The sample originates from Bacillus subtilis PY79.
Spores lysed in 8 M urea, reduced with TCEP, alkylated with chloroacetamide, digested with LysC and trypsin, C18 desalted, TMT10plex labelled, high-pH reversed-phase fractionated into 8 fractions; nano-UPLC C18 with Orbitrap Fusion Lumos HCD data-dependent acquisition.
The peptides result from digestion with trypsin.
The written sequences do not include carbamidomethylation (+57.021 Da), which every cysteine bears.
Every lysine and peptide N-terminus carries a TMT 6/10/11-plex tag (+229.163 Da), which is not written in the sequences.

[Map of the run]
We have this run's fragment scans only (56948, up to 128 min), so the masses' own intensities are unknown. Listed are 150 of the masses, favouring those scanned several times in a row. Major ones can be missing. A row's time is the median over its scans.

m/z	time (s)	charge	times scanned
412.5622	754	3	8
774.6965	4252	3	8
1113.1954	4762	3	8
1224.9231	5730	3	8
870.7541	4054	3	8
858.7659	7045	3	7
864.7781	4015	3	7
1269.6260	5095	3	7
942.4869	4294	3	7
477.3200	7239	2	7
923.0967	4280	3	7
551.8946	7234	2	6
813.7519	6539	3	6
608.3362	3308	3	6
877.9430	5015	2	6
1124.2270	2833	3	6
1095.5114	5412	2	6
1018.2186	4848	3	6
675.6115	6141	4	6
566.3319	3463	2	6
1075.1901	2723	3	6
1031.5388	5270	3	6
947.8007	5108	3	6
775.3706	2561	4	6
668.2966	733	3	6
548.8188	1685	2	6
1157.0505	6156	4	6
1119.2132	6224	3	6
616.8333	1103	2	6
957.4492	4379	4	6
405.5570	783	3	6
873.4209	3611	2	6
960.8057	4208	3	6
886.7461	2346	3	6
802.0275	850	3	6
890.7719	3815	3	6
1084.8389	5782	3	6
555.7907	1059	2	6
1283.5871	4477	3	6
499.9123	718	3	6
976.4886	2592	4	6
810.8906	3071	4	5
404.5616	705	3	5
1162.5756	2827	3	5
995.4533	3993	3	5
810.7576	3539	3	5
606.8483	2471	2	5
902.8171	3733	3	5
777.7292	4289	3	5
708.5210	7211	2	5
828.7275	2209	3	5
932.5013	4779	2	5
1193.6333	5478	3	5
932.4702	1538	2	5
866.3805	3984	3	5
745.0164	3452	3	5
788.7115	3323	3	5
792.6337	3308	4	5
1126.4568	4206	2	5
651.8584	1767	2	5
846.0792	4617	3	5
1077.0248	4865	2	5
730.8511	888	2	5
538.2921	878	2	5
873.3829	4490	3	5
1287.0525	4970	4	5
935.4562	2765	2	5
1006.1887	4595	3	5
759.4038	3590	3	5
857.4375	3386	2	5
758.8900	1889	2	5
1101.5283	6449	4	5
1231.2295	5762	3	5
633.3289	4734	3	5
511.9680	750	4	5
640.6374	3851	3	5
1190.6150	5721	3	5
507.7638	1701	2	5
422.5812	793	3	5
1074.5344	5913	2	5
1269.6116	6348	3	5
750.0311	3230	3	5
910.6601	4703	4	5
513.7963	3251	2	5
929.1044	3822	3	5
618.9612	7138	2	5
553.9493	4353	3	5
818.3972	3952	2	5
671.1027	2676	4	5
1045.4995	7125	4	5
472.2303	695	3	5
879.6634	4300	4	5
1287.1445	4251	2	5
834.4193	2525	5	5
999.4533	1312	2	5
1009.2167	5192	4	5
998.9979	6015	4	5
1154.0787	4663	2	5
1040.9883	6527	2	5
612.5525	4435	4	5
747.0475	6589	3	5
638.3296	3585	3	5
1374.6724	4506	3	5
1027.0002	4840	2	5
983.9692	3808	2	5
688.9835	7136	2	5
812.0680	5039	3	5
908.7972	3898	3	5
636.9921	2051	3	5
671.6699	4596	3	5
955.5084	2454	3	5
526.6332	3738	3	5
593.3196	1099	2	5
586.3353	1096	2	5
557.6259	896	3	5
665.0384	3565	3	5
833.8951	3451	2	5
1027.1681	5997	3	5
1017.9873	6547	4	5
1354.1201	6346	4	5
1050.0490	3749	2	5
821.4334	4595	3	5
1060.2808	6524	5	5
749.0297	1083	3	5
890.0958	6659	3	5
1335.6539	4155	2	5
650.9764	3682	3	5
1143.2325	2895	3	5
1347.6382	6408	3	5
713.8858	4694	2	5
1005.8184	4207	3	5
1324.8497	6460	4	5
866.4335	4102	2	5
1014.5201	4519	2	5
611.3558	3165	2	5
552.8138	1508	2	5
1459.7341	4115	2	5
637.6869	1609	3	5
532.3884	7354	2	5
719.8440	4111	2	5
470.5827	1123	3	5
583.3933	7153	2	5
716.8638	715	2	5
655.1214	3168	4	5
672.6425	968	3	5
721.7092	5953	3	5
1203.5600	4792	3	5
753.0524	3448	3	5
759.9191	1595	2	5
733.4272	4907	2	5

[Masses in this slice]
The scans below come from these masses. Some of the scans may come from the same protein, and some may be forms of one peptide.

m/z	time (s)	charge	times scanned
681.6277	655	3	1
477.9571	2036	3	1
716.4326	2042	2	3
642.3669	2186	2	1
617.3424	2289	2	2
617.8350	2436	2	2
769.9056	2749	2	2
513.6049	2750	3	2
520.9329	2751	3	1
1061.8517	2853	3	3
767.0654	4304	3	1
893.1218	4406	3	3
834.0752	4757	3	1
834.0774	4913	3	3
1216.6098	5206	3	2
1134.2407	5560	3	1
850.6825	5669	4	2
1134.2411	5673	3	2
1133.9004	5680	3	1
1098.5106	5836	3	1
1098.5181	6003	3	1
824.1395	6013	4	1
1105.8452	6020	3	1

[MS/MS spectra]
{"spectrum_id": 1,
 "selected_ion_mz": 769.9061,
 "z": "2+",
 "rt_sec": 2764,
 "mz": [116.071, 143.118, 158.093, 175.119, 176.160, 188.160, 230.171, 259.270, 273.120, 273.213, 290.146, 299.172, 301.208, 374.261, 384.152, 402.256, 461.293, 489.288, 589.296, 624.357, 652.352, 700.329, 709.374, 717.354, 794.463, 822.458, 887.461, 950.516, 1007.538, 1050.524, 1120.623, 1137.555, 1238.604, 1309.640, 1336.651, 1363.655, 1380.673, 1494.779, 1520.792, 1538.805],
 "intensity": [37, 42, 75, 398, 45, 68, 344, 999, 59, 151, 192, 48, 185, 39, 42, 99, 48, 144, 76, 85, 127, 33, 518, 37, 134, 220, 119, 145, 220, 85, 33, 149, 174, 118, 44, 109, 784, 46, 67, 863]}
Matches:
1. ATSYGIQGIEDR | almost certain, 99%
Interpreted peaks:
prec	1538.805
b5	709.374
y1	175.119
intact tag	230.171
b8	1007.538
b6	822.458
y2	290.146
b1	301.208
y11	1238.604
a1	273.213
y10	1137.555
b7	950.516
b3	489.288
a6	794.463
b4	652.352
y8	887.461
b2	402.256
y9	1050.524
a4	624.357
y5	589.296
y1-NH3	158.093
y2-NH3	273.120
int. GIQ	299.172
a3	461.293
a2	374.261
y6	717.354
y6-NH3	700.329
b9	1120.623

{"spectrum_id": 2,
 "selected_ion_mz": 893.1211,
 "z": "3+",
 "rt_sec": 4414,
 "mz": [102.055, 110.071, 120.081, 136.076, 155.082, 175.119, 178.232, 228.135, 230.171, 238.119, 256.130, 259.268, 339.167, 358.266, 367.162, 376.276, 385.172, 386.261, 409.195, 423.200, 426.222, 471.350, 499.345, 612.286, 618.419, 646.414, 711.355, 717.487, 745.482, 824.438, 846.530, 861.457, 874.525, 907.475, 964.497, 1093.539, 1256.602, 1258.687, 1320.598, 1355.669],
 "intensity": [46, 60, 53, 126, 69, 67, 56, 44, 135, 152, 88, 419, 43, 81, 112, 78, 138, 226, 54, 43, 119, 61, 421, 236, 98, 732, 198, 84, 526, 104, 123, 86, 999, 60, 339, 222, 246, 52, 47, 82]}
Matches:
1. GVIFVEPGTEVYEGM(+15.99)IVGEHNR | almost certain, 99%
Interpreted peaks:
b6	874.525
b4	646.414
b5	745.482
b3	499.345
y9-CH4SO	964.497
y11-CH4SO	1256.602
y5	612.286
b2	386.261
y10-CH4SO	1093.539
y6	711.355
int. PGT-H2O	238.119
int. EPGT	385.172
intact tag	230.171
Y immonium	136.076
a6	846.530
y3	426.222
y7	824.438
a4	618.419
int. PGT	256.130
a5	717.487
y12-CH4SO	1355.669
a2	358.266
int. PG	155.082
y1	175.119
a3	471.350
H immonium	110.071
y8-CH4SO	907.475
y3-NH3	409.195
F immonium	120.081
b10	1258.687
y11	1320.598
E immonium	102.055
int. VGEH	423.200

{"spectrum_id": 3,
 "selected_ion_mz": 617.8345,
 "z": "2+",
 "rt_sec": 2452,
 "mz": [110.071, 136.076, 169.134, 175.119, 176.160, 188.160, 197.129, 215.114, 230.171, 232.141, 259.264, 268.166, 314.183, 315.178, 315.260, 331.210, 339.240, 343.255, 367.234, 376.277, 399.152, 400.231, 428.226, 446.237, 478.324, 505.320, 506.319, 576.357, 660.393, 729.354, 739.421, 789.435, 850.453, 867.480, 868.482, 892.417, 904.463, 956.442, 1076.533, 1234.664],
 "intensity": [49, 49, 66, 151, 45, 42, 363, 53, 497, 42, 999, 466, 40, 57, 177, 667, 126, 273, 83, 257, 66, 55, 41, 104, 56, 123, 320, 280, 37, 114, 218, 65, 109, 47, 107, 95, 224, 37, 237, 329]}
Matches:
1. IYPGEN(+0.98)VGR | almost certain, 99%
Interpreted peaks:
y3	331.210
intact tag	230.171
prec	1234.664
b2	506.319
b1	343.255
b6	904.463
a1	315.260
y1	175.119
y7	729.354
y4	446.237
y8	892.417
int. PGEN(+0.98)	399.152
b5	789.435
a2	478.324
y2-NH3	215.114
Y immonium	136.076
y2	232.141
y4-H2O	428.226
y3-NH3	314.183
b4	660.393

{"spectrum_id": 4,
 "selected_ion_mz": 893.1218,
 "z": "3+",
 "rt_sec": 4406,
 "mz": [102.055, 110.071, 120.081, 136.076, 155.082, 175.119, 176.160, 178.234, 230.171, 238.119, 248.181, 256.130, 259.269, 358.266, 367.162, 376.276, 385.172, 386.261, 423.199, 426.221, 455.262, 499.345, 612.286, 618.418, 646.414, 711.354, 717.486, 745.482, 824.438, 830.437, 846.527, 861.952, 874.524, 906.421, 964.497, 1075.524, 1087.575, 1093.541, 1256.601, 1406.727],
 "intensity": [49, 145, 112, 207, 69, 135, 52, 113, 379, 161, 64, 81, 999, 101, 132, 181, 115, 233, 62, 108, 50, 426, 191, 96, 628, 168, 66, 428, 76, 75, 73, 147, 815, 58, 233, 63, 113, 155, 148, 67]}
Same precursor as scan 2 and at about the same time. The peaks in common include scan 2's b4, b5, b6, y1, y3, y5, y6 and y7.
Matches:
1. GVIFVEPGTEVYEGM(+15.99)IVGEHNR | highly likely, 90%
Interpreted peaks:
b6	874.524
b4	646.414
b5	745.482
b3	499.345
intact tag	230.171
b2	386.261
y9-CH4SO	964.497
Y immonium	136.076
y5	612.286
y6	711.354
int. PGT-H2O	238.119
y10-CH4SO	1093.541
y11-CH4SO	1256.601
H immonium	110.071
y1	175.119
int. EPGT	385.172
F immonium	120.081
y3	426.221
a2	358.266
a4	618.418
int. PGT	256.130
y7	824.438
a6	846.527
int. PG	155.082
a5	717.486
int. VGEH	423.199
E immonium	102.055

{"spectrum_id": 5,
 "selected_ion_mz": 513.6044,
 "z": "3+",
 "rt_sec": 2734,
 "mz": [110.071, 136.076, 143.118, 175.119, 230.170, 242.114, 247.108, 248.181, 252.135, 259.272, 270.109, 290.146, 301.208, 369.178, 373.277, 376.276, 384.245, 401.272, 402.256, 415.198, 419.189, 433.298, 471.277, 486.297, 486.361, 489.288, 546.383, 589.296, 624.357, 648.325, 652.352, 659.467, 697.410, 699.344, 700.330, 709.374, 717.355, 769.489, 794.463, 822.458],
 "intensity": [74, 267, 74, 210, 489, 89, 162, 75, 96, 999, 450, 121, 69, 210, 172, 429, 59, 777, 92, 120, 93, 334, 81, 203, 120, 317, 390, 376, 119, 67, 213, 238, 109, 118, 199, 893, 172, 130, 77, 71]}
The same neutral mass as scan 1, at another charge and at about the same time. The peaks in common include that scan's b3, b4, b5, b6, y1, y2, y5 and y6.
Matches:
1. ATSYGIQGIEDR | almost certain, 99%
Interpreted peaks:
b5	709.374
intact tag	230.170
y5	589.296
b3	489.288
Y immonium	136.076
b4	652.352
y1	175.119
y6-NH3	700.330
y6	717.355
y2	290.146
a4	624.357
y6-H2O	699.344
y3	419.189
b2	402.256
b3-H2O	471.277
a6	794.463
b6	822.458
b1	301.208
b2-H2O	384.245

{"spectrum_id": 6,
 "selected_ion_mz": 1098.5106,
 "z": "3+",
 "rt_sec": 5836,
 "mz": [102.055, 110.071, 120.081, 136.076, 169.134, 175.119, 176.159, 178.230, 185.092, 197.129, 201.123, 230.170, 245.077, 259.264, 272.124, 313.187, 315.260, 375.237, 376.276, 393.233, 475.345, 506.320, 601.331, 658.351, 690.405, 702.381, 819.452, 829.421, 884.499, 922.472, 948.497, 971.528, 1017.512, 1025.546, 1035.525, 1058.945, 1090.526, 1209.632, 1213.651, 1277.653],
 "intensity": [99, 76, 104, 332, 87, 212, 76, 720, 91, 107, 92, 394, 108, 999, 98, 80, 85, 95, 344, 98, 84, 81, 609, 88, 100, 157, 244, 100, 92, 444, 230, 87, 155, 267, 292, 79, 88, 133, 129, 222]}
Matches:
1. IM(+15.99)SLEESLEYLNEDEYCEVTPESIR | highly likely, 90%
Interpreted peaks:
y5	601.331
intact tag	230.170
Y immonium	136.076
b7	1035.525
b5	819.452
b6	948.497
b9	1277.653
y1	175.119
y6	702.381
b7-H2O	1017.512
b9-CH4SO	1213.651
b4	690.405
E immonium	102.055
y3	375.237
b6-CH4SO	884.499
y9	1090.526
b7-CH4SO	971.528
a1	315.260

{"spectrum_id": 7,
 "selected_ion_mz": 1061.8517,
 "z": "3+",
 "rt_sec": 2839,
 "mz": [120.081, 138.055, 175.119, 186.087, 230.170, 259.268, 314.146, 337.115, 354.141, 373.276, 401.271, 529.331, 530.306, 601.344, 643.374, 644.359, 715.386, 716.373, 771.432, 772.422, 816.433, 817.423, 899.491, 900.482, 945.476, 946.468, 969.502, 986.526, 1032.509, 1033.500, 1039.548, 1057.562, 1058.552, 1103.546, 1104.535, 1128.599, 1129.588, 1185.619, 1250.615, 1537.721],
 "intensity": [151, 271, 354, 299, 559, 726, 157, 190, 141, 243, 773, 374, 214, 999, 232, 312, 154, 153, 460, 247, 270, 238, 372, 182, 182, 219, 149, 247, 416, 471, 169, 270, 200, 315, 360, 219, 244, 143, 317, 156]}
Matches: no peptide assigned

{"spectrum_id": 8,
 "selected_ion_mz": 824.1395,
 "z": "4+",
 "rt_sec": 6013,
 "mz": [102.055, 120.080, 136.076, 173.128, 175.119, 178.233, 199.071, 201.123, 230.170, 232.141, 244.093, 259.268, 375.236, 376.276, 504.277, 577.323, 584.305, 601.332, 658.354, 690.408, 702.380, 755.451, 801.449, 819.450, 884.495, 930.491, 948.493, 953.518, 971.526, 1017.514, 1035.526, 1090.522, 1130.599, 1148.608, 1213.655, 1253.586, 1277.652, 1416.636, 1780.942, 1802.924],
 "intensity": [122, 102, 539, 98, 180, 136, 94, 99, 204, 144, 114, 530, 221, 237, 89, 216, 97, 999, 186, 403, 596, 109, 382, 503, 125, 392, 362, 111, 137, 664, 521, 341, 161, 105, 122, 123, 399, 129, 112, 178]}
Same neutral mass as scan 6, in a different charge state, but 3 min later. Shared peaks include scan 6's b6, b7, b9, y1, y3, y5, y6 and y9.
Matches:
1. IM(+15.99)SLEESLEYLNEDEYCEVTPESIR | almost certain, 99%
Interpreted peaks:
y5	601.332
b7-H2O	1017.514
y6	702.380
Y immonium	136.076
b7	1035.526
b5	819.450
b4	690.408
b9	1277.652
y8	930.491
y7	801.449
b6	948.493
y9	1090.522
y3	375.236
b3	577.323
intact tag	230.170
y1	175.119
b8-H2O	1130.599
b7-CH4SO	971.526
b6-CH4SO	884.495
y10	1253.586
b9-CH4SO	1213.655
E immonium	102.055
int. NE	244.093
b5-CH4SO	755.451
b8	1148.608
int. SL	201.123
int. SL-CO	173.128
y5-NH3	584.305
y4	504.277

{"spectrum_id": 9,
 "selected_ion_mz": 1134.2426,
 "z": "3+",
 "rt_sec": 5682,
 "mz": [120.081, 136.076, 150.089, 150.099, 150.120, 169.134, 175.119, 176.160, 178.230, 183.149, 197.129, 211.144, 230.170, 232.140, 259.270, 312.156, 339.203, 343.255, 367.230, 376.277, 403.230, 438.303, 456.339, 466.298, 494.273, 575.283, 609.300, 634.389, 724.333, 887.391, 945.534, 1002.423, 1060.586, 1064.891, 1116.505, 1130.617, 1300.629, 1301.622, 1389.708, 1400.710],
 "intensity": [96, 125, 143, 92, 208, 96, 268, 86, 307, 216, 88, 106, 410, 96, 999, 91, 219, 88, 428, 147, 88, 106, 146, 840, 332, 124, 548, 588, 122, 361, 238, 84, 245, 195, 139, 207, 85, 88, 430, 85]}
Matches:
1. HVPAPVDNAEEPLQFQVALLDYN(+0.98)DYVGR with an M+1 precursor | highly likely, 85%
Interpreted peaks:
b2	466.298
b4	634.389
y5	609.300
b1	367.230
intact tag	230.170
y7	887.391
y4	494.273
y1	175.119
b7	945.534
int. PLQ	339.203
int. PL-CO	183.149
b9	1130.617
Y immonium	136.076
y6	724.333
int. PL	211.144
a2	438.303
F immonium	120.081
y2	232.140
int. VP-CO	169.134
int. PVD	312.156
int. VP	197.129
y8	1002.423

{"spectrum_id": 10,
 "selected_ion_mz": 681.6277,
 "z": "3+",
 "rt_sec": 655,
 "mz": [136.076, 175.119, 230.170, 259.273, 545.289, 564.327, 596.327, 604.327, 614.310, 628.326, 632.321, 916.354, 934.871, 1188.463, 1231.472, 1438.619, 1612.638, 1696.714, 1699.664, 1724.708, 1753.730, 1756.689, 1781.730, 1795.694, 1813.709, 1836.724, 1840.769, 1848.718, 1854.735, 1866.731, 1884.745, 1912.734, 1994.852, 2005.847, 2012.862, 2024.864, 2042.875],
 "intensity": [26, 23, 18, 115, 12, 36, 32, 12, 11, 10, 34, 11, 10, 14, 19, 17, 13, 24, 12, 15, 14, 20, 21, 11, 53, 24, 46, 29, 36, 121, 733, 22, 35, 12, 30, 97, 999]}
Matches: no peptide assigned

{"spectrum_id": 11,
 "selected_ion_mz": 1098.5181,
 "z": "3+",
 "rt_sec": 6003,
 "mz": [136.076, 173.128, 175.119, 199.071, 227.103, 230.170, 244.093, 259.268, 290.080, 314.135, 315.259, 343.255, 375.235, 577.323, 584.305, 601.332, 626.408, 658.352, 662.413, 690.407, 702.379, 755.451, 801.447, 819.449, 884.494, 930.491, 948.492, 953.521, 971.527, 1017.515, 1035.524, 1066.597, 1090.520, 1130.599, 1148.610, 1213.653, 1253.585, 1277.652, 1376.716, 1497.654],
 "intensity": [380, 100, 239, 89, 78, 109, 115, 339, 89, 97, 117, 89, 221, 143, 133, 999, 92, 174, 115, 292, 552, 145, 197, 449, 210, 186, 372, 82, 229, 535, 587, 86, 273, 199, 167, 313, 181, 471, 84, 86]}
The same neutral mass as scan 8, in a different charge state and at about the same time. Shared peaks include that scan's y1, y3, y5, y6, y7, y8, y9 and y10.
Matches:
1. IM(+15.99)SLEESLEYLNEDEYCEVTPESIR | almost certain, 99%
Interpreted peaks:
y5	601.332
b7	1035.524
y6	702.379
b7-H2O	1017.515
b9	1277.652
b5	819.449
Y immonium	136.076
b6	948.492
b9-CH4SO	1213.653
b4	690.407
y9	1090.520
y1	175.119
b7-CH4SO	971.527
y3	375.235
b6-CH4SO	884.494
b8-H2O	1130.599
y7	801.447
y8	930.491
y10	1253.585
b8	1148.610
b5-CH4SO	755.451
b3	577.323
y5-NH3	584.305
a1	315.259
int. NE	244.093
a4	662.413
intact tag	230.170
int. PES	314.135
b4-CH4SO	626.408
b1	343.255
int. CE	290.080
y12	1497.654
b10-CH4SO	1376.716
int. PE	227.103

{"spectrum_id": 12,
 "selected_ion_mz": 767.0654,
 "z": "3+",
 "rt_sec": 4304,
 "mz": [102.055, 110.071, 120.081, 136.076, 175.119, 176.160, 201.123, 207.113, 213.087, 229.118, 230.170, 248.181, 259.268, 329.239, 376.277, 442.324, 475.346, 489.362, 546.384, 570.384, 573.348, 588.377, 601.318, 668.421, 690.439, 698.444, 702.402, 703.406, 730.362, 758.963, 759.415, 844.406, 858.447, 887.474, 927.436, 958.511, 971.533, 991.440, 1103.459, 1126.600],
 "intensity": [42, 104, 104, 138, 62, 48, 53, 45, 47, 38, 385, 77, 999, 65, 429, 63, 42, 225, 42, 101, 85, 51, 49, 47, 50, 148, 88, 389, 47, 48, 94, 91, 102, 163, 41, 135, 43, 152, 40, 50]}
Matches:
1. QQDENM(+15.99)EALYETIIK | highly likely, 90%
Interpreted peaks:
y1	376.277
intact tag	230.170
y2	489.362
b6	991.440
Y immonium	136.076
b5	844.406
b3	601.318
b4	730.362
E immonium	102.055
b6-CH4SO	927.436
b7-NH3	1103.459

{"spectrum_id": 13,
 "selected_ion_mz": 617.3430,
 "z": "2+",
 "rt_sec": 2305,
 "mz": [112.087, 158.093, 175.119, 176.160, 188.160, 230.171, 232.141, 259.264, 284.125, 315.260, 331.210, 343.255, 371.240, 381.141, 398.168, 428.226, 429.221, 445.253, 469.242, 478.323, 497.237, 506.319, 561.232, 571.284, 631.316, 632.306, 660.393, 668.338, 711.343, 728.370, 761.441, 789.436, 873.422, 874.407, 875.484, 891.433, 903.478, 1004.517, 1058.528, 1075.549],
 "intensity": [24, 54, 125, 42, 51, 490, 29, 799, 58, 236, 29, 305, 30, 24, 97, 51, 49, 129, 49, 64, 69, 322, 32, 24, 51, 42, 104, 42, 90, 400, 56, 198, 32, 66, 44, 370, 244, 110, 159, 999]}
Compared with scan 3, the neutral mass is about 0.98 Da lighter. The peaks in common include that scan's b1, b2, b4, b5, y1, y2 and y3. Moved by the same mass: scan 3's b6 to 903.478, y4 to 445.253, y7 to 728.370, y8 to 891.433.
Matches:
1. IYPGENVGR | almost certain, 99%
Interpreted peaks:
intact tag	230.171
y7	728.370
y8	891.433
b2	506.319
b1	343.255
b6	903.478
a1	315.260
b5	789.436
y4	445.253
y1	175.119
b4	660.393
int. PGEN	398.168
y7-NH3	711.343
int. PGENV	497.237
y8-NH3	874.407
a2	478.323
int. PGE	284.125
a5	761.441
y1-NH3	158.093
y6	631.316
y4-NH3	428.226
a6	875.484
y8-H2O	873.422
y3	331.210
y2	232.141
R-NH3 immonium	112.087

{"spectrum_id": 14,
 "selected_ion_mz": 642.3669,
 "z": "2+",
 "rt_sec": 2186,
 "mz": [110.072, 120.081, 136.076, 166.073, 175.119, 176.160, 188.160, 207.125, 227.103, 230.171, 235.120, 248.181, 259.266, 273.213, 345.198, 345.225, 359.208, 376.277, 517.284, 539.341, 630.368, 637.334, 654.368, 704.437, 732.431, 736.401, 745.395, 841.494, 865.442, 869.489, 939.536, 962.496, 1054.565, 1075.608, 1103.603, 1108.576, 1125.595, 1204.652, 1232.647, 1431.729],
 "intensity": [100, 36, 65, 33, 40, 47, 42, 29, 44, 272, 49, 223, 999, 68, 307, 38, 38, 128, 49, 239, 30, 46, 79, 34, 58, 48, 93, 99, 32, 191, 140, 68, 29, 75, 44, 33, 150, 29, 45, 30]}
Matches:
1. N(+0.98)TAIN(+0.98)YK | almost certain, 99%
Interpreted peaks:
b1	345.198
intact tag	230.171
y2	539.341
y6	939.536
y1	376.277
b5	745.395
y3	654.368
Y immonium	136.076
b3	517.284
b4	630.368

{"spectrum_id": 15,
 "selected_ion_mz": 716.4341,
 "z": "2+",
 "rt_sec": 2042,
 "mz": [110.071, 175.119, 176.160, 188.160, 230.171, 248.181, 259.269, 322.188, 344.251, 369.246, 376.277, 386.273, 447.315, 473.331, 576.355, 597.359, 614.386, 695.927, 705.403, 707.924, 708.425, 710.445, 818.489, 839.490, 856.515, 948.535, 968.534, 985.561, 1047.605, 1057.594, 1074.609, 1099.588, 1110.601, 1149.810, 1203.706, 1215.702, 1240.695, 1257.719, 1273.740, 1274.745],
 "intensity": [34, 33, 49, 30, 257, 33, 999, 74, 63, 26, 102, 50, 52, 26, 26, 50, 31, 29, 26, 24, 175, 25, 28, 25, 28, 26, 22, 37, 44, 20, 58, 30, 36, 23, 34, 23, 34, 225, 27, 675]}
Matches:
1. RVEIEEAK | highly likely, 90%
Interpreted peaks:
intact tag	230.171
y1	376.277
y2	447.315
b1	386.273
b3-NH3	597.359
b6	985.561
b3	614.386
b5	856.515
y5	818.489
y4	705.403
y3	576.355
b5-NH3	839.490
b4-NH3	710.445
prec-NH3++	707.924
b6-NH3	968.534

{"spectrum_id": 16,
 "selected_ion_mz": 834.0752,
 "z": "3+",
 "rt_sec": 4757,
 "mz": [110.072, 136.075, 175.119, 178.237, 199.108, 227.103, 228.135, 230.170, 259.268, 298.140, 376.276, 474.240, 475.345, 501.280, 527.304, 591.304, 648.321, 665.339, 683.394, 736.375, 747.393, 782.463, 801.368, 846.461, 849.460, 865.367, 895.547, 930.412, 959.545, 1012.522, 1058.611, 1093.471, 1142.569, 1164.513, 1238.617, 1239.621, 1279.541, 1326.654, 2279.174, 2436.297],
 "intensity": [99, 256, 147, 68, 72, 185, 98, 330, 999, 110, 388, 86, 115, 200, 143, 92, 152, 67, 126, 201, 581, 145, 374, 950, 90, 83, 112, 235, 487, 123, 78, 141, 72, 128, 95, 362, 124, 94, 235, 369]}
Matches:
1. M(+15.99)VDGVVLVVDAYEGCM(+15.99)PQTR | highly likely, 90%
Interpreted peaks:
b6	846.461
b5	747.393
b7	959.545
y7-CH4SO	801.368
intact tag	230.170
Y immonium	136.075
y8-CH4SO	930.412
y4	501.280
b4	648.321
y1	175.119
b6-CH4SO	782.463
b3-CH4SO	527.304
y9-CH4SO	1093.471
y10-CH4SO	1164.513
b5-CH4SO	683.394
y11-CH4SO	1279.541
b7-CH4SO	895.547
b3	591.304
y7	865.367
b8	1058.611

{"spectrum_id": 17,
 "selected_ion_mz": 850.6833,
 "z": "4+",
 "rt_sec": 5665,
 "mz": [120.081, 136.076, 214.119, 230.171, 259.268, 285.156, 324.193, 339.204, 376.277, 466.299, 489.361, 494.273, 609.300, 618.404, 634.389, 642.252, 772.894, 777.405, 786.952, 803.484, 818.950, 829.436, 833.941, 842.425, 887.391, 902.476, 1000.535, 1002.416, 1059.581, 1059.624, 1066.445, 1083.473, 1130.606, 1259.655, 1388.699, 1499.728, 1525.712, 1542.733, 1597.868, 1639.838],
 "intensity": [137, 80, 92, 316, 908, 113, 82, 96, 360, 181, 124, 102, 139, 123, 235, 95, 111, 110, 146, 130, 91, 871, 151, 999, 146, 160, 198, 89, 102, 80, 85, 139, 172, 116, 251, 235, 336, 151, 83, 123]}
Matches:
1. HVPAPVDNAEEPLQFQVALLDYN(+0.98)DYVGR | highly likely, 90%
Interpreted peaks:
intact tag	230.171
b11	1388.699
b4	634.389
b2	466.299
y7	887.391
y5	609.300
F immonium	120.081
b10	1259.655
b8	1059.581
y4	494.273
int. PLQ	339.204
y8	1002.416
Y immonium	136.076

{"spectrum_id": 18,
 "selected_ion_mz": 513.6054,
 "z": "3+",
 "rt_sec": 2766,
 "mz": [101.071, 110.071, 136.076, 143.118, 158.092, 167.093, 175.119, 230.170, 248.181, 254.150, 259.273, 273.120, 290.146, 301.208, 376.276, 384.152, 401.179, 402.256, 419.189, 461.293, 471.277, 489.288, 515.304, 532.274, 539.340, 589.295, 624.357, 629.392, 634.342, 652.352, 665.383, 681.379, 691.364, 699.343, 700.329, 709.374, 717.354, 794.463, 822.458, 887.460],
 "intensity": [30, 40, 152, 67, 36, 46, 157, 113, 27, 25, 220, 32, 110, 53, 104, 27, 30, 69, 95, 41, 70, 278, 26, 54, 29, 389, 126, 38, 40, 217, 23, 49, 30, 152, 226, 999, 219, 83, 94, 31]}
The same precursor as scan 5. The peaks in common include that scan's b4, b5, b6, y1, y2, y3, y5 and y6.
Matches:
1. ATSYGIQGIEDR | almost certain, 99%
Interpreted peaks:
b5	709.374
y5	589.295
b3	489.288
y6-NH3	700.329
y6	717.354
b4	652.352
y1	175.119
Y immonium	136.076
y6-H2O	699.343
a4	624.357
intact tag	230.170
y2	290.146
y3	419.189
b6	822.458
a6	794.463
b3-H2O	471.277
b2	402.256
y4	532.274
b1	301.208
a5	681.379
a3	461.293
b4-H2O	634.342
y1-NH3	158.092
y2-NH3	273.120
y8	887.460
Q immonium	101.071
y3-H2O	401.179
b5-H2O	691.364

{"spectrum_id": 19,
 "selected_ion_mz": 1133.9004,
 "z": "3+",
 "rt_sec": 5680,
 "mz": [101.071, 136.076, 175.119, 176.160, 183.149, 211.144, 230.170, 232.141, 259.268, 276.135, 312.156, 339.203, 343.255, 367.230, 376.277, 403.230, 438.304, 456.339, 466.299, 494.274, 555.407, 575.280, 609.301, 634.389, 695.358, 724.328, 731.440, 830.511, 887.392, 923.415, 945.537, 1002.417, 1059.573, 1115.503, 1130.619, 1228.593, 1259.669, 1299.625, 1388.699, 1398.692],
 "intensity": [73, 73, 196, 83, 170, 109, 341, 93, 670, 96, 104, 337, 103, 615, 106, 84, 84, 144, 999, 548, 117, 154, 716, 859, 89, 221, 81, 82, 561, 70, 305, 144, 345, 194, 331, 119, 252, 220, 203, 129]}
Same neutral mass as scan 17, in a different charge state and at about the same time. The peaks in common include that scan's b4, b8, b10, b11, y4, y5, y7 and y8.
Matches:
1. HVPAPVDNAEEPLQFQVALLDYN(+0.98)DYVGR | almost certain, 99%
Interpreted peaks:
b2	466.299
b4	634.389
y5	609.301
b1	367.230
y7	887.392
y4	494.274
b8	1059.573
intact tag	230.170
int. PLQ	339.203
b9	1130.619
b7	945.537
b10	1259.669
y6	724.328
y11	1299.625
b11	1388.699
y1	175.119
y9	1115.503
int. PL-CO	183.149
y8	1002.417
y12	1398.692
y10	1228.593
int. PL	211.144
int. PVD	312.156
int. QF	276.135
y2	232.141
a2	438.304
b6	830.511
b5	731.440
Q immonium	101.071
Y immonium	136.076

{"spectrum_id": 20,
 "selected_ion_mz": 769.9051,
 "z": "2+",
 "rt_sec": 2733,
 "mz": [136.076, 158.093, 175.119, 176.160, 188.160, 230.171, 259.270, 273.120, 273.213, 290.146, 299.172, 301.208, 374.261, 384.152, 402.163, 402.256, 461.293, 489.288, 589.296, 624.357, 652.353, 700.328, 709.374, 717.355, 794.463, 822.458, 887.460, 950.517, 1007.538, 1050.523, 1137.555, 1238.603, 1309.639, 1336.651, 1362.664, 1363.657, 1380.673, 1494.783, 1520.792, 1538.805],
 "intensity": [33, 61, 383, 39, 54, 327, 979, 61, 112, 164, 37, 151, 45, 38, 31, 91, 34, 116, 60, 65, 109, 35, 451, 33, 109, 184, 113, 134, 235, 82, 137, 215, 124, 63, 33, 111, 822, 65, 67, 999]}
Same neutral mass as scan 18, at another charge. The peaks in common include that scan's b4, b5, b6, y1, y2, y5, y6 and y8.
Matches:
1. ATSYGIQGIEDR | almost certain, 99%
Interpreted peaks:
prec	1538.805
b5	709.374
y1	175.119
intact tag	230.171
b8	1007.538
y11	1238.603
b6	822.458
y2	290.146
b1	301.208
y10	1137.555
b7	950.517
b3	489.288
y8	887.460
a1	273.213
a6	794.463
b4	652.353
b2	402.256
y9	1050.523
a4	624.357
y2-NH3	273.120
y1-NH3	158.093
y5	589.296
a2	374.261
int. GIQ	299.172
y6-NH3	700.328
a3	461.293
y6	717.355
Y immonium	136.076
y3-NH3	402.163

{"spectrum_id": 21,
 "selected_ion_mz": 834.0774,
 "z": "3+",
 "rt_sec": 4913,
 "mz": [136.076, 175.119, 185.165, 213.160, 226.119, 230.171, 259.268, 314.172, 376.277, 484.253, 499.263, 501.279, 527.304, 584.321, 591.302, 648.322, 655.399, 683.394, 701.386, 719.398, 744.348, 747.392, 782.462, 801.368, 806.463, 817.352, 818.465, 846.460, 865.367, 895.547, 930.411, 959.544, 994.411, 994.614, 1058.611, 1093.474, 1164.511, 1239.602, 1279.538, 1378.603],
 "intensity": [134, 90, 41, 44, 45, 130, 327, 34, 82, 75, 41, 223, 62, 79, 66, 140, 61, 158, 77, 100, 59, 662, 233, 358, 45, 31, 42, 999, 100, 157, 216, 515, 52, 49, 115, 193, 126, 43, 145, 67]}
Same precursor as scan 16, but 3 min later. Recurring here: that scan's b4, b5, b6, b7, b8, y1, y4 and y7.
Matches:
1. M(+15.99)VDGVVLVVDAYEGCM(+15.99)PQTR | almost certain, 98%
Interpreted peaks:
b6	846.460
b5	747.392
b7	959.544
y7-CH4SO	801.368
b6-CH4SO	782.462
y4	501.279
y8-CH4SO	930.411
y9-CH4SO	1093.474
b5-CH4SO	683.394
b7-CH4SO	895.547
y11-CH4SO	1279.538
b4	648.322
Y immonium	136.076
intact tag	230.171
y10-CH4SO	1164.511
b8	1058.611
a5	719.398
y7	865.367
y1	175.119
b4-CH4SO	584.321
y4-NH3	484.253
y12-CH4SO	1378.603
b3	591.302
b3-CH4SO	527.304
y6-CH4SO	744.348
y8	994.411
b8-CH4SO	994.614
int. PQ	226.119
int. VL	213.160
a6	818.465
int. VL-CO	185.165
int. VVD	314.172

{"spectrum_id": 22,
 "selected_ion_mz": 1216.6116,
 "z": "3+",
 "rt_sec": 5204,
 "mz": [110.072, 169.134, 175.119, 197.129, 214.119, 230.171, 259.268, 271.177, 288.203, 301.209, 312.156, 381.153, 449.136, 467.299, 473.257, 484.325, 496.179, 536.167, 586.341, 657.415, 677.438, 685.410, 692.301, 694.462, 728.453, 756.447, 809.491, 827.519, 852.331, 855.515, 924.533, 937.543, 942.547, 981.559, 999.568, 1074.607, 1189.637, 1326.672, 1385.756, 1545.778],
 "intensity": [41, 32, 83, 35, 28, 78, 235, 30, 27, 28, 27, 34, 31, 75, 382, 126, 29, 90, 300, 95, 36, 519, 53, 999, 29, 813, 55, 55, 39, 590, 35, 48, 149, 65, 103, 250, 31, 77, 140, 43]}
Matches:
1. AGDLVAVSGM(+15.99)EDINVGETVCPVDHQDPLPVLR | almost certain, 99%
Interpreted peaks:
y6	694.462
b6	756.447
b7	855.515
b5	685.410
b3	473.257
b4	586.341
y9	1074.607
b8	942.547
y12	1385.756
y4	484.325
b9	999.568
a5	657.415
y1	175.119
intact tag	230.171
b12-CH4SO	1326.672
y4-NH3	467.299
b9-H2O	981.559
a7	827.519
y7	809.491
int. PVDHQD	692.301
y8	937.543
y13	1545.778
H immonium	110.072
y6-NH3	677.438
b8-H2O	924.533
int. PV	197.129
int. DHQ	381.153
int. PV-CO	169.134
int. GM(+15.99)ED	449.136
y10	1189.637
y2-NH3	271.177
int. DHQD	496.179
a6	728.453
b1	301.209
int. NV	214.119
y2	288.203
int. PVD	312.156

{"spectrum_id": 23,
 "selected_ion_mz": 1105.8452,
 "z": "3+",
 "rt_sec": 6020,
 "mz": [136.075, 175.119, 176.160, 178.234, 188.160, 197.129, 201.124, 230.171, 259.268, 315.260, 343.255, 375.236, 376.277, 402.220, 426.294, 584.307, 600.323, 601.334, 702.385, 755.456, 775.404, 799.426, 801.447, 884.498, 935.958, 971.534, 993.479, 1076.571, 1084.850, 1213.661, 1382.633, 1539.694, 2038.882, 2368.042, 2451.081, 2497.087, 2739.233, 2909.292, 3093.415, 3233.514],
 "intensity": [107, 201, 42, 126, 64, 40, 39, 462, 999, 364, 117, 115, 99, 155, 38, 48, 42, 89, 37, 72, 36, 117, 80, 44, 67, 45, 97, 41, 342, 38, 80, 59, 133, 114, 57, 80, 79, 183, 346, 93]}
Matches:
1. IM(+15.99)SLEESLEYLNEDEYCEVTPESIR with a sodium ion in place of a proton (+21.982 Da) (unlocalised) | about even, 40%
Interpreted peaks:
intact tag	230.171
a1	315.260
y1	175.119
y24-CH4SO	2909.292
y16	2038.882
b1	343.255
y3	375.236
y19	2368.042
Y immonium	136.075
y5	601.334
y20	2497.087
y7	801.447
y11	1382.633
y22	2739.233
b5-CH4SO	755.456
b18-CH4SO	2451.081
y5-NH3	584.307
b7-CH4SO	971.534
b6-CH4SO	884.498
b9-CH4SO	1213.661
b2-CH4SO	426.294
y6	702.385

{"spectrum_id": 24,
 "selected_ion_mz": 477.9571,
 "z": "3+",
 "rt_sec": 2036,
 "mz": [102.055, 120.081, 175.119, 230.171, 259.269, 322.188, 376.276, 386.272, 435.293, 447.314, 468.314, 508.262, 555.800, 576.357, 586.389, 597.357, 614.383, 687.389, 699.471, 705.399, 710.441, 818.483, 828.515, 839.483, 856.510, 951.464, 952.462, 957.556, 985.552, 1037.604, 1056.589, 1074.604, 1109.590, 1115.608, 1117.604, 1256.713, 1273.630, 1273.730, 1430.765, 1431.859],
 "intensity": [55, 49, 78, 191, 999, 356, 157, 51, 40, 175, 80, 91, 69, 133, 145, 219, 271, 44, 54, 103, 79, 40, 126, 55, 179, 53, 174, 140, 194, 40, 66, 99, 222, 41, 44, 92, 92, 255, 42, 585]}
Same neutral mass as scan 15, in a different charge state and at about the same time. The peaks in common include scan 15's b3, b5, b6, y1, y2, y3, y4 and y5.
Matches:
1. RVEIEEAK | almost certain, 99%
Interpreted peaks:
prec	1431.859
b3	614.383
b3-NH3	597.357
b6	985.552
intact tag	230.171
b5	856.510
y2	447.314
y1	376.276
a3	586.389
a6	957.556
y3	576.357
a5	828.515
y4	705.399
b2-NH3	468.314
b4-NH3	710.441
b7	1056.589
E immonium	102.055
b5-NH3	839.483
b1	386.272
y4-H2O	687.389
y5	818.483

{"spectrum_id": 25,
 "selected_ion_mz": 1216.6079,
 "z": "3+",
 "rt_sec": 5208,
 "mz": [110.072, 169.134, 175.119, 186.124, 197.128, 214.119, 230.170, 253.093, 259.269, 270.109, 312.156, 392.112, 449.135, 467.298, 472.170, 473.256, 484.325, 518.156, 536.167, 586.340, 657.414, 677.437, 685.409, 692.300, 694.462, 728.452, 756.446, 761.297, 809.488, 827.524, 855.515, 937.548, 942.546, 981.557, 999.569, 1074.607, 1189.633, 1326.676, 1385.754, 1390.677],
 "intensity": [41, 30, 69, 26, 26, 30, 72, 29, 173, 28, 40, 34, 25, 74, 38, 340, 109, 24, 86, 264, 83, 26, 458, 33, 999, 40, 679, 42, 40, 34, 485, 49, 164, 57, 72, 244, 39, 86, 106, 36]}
Same precursor as scan 22 and at about the same time. Shared peaks include that scan's y1, y4, y6, y7, y8, y9, y10 and y12.
Matches:
1. AGDLVAVSGM(+15.99)EDINVGETVCPVDHQDPLPVLR | almost certain, 99%
Interpreted peaks:
y6	694.462
b6	756.446
b7	855.515
b5	685.409
b3	473.256
b4	586.340
y9	1074.607
b8	942.546
y4	484.325
y12	1385.754
b12-CH4SO	1326.676
a5	657.414
y4-NH3	467.298
b9	999.569
intact tag	230.170
y1	175.119
b9-H2O	981.557
y8	937.548
H immonium	110.072
int. PVD	312.156
a6	728.452
y7	809.488
y10	1189.633
b12	1390.677
a7	827.524
int. M(+15.99)ED	392.112
int. PVDHQD	692.300
int. PV-CO	169.134
int. NV	214.119
int. DH	253.093
int. NV-CO	186.124
y6-NH3	677.437
int. PV	197.128
int. GM(+15.99)ED	449.135

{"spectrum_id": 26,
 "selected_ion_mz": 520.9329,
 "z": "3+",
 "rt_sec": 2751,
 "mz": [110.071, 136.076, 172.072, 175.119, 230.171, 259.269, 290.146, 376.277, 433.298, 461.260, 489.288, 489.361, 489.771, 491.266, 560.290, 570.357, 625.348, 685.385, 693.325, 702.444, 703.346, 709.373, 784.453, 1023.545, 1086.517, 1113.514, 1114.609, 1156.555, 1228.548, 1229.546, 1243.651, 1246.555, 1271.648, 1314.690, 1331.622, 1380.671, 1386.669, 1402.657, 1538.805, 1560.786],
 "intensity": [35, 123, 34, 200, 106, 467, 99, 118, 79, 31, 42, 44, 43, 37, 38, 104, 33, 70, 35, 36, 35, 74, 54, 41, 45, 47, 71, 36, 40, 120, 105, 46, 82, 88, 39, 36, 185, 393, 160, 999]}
Matches: no peptide assigned

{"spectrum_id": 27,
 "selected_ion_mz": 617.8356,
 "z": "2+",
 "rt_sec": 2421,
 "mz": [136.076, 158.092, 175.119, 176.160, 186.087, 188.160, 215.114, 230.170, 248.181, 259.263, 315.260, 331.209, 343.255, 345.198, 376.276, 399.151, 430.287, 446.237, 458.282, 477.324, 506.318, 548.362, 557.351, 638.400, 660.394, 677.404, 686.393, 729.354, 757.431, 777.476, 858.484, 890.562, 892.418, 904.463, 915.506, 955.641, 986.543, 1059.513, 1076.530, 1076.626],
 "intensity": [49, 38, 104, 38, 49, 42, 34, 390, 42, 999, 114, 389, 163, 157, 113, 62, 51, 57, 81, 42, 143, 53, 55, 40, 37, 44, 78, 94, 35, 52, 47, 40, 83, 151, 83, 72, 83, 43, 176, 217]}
Same precursor as scan 3. Recurring here: that scan's b2, b4, b6, y1, y3, y4, y7 and y8.
Matches:
1. IYPGEN(+0.98)VGR | almost certain, 99%
Interpreted peaks:
intact tag	230.170
y3	331.209
b1	343.255
b6	904.463
b2	506.318
a1	315.260
y1	175.119
y7	729.354
y8	892.418
int. PGEN(+0.98)	399.151
y4	446.237
Y immonium	136.076
y1-NH3	158.092
b4	660.394
y2-NH3	215.114

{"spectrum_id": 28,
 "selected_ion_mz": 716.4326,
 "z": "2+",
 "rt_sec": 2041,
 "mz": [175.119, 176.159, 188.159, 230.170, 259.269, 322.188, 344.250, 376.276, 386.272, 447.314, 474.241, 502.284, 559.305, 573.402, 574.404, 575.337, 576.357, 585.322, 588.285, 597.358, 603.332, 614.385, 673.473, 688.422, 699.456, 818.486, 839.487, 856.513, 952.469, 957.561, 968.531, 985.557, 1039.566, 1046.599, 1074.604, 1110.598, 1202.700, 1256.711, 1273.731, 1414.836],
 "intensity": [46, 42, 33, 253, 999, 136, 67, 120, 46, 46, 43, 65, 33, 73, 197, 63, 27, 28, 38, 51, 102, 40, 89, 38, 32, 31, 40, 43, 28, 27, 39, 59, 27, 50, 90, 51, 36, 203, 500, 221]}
Same neutral mass as scan 24, in a different charge state and at about the same time. The peaks in common include that scan's b1, b3, b5, b6, y1, y2, y3 and y5.
Matches:
1. RVEIEEAK | highly likely, 90%
Interpreted peaks:
intact tag	230.170
y1	376.276
b6	985.557
b3-NH3	597.358
y7	1046.599
b1	386.272
y2	447.314
b5	856.513
b5-NH3	839.487
b3	614.385
b6-NH3	968.531
y5	818.486
a6	957.561
b7-NH3	1039.566
y3	576.357

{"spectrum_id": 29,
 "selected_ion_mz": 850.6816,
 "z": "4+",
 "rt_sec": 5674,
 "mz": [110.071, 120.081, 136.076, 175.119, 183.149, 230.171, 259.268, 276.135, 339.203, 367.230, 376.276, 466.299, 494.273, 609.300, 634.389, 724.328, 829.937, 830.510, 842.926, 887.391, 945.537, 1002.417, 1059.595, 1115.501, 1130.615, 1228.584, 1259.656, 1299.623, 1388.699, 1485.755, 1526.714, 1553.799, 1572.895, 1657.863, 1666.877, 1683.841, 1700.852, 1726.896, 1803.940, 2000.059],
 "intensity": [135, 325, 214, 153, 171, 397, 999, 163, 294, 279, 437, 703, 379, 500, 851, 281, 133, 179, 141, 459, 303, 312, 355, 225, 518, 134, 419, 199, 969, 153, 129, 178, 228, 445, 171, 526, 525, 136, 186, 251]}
Same precursor as scan 17 and at about the same time. Shared peaks include scan 17's b2, b4, b10, b11, y4, y5, y7 and y8.
Matches:
1. HVPAPVDNAEEPLQFQVALLDYN(+0.98)DYVGR | almost certain, 99%
Interpreted peaks:
b11	1388.699
b4	634.389
b2	466.299
b9	1130.615
y5	609.300
y7	887.391
b10	1259.656
intact tag	230.171
y4	494.273
F immonium	120.081
y8	1002.417
b7	945.537
int. PLQ	339.203
y6	724.328
b1	367.230
y9	1115.501
Y immonium	136.076
y11	1299.623
b6	830.510
int. QF	276.135
y1	175.119
b12	1485.755
b14	1726.896
H immonium	110.071
y10	1228.584

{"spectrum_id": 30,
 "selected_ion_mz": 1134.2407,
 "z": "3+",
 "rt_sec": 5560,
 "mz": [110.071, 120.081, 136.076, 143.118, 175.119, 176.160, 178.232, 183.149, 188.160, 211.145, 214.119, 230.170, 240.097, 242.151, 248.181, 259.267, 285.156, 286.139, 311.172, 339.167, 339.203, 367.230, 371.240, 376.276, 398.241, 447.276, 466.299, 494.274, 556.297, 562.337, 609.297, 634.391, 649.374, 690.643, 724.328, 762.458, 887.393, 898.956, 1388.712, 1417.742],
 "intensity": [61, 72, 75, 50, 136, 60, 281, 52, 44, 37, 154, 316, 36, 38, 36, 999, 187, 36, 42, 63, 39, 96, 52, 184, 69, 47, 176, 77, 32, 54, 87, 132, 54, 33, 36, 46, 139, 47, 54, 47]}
Matches:
1. HVPAPVDNAEEPLQFQVALLDYN(+0.98)DYVGR with an M+1 precursor | highly likely, 85%
Interpreted peaks:
intact tag	230.170
b2	466.299
y7	887.393
y1	175.119
b4	634.391
b1	367.230
y5	609.297
y4	494.274
Y immonium	136.076
F immonium	120.081
H immonium	110.071
b11	1388.712
int. PLQ	339.203
y6	724.328

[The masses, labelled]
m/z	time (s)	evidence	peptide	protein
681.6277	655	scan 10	no label	-
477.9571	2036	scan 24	RVEIEEAK	bipA
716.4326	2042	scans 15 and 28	RVEIEEAK	bipA
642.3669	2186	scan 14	N(+0.98)TAIN(+0.98)YK	bipA
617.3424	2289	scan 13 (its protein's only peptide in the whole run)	IYPGENVGR	rpmA (rests on one peptide)
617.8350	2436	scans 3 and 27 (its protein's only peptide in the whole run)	IYPGEN(+0.98)VGR	rpmA (rests on one peptide)
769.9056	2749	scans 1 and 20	ATSYGIQGIEDR	bipA
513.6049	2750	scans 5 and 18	ATSYGIQGIEDR	bipA
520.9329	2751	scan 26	no label	-
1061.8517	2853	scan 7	no label	-
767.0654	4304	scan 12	QQDENM(+15.99)EALYETIIK	bipA
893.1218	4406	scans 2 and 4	GVIFVEPGTEVYEGM(+15.99)IVGEHNR	bipA
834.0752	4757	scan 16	M(+15.99)VDGVVLVVDAYEGCM(+15.99)PQTR	bipA
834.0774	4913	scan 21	M(+15.99)VDGVVLVVDAYEGCM(+15.99)PQTR	bipA
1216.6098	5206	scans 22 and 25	AGDLVAVSGM(+15.99)EDINVGETVCPVDHQDPLPVLR	bipA
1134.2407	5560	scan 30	HVPAPVDNAEEPLQFQVALLDYN(+0.98)DYVGR with an M+1 precursor	bipA
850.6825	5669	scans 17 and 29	HVPAPVDNAEEPLQFQVALLDYN(+0.98)DYVGR	bipA
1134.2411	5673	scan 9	HVPAPVDNAEEPLQFQVALLDYN(+0.98)DYVGR with an M+1 precursor	bipA
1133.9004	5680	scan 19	HVPAPVDNAEEPLQFQVALLDYN(+0.98)DYVGR	bipA
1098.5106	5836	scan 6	IM(+15.99)SLEESLEYLNEDEYCEVTPESIR	bipA
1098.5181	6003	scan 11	IM(+15.99)SLEESLEYLNEDEYCEVTPESIR	bipA
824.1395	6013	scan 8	IM(+15.99)SLEESLEYLNEDEYCEVTPESIR	bipA
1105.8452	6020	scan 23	IM(+15.99)SLEESLEYLNEDEYCEVTPESIR plus a sodium ion in place of a proton (+21.982 Da), site not determined (only a guess)	bipA, if the peptide is right

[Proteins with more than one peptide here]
- Scans 1, 2, 4, 5, 6, 8, 9, 11, 12, 14, 15, 16, 17, 18, 19, 20, 21, 22, 24, 25, 28, 29 and 30: 9 peptides of Large ribosomal subunit assembly factor BipA (bipA, O07631). These scans cover residues 62-68, 93-112, 180-222, 264-303, 498-531 and 564-588 of its 612 residues. Scan 23 may belong here too.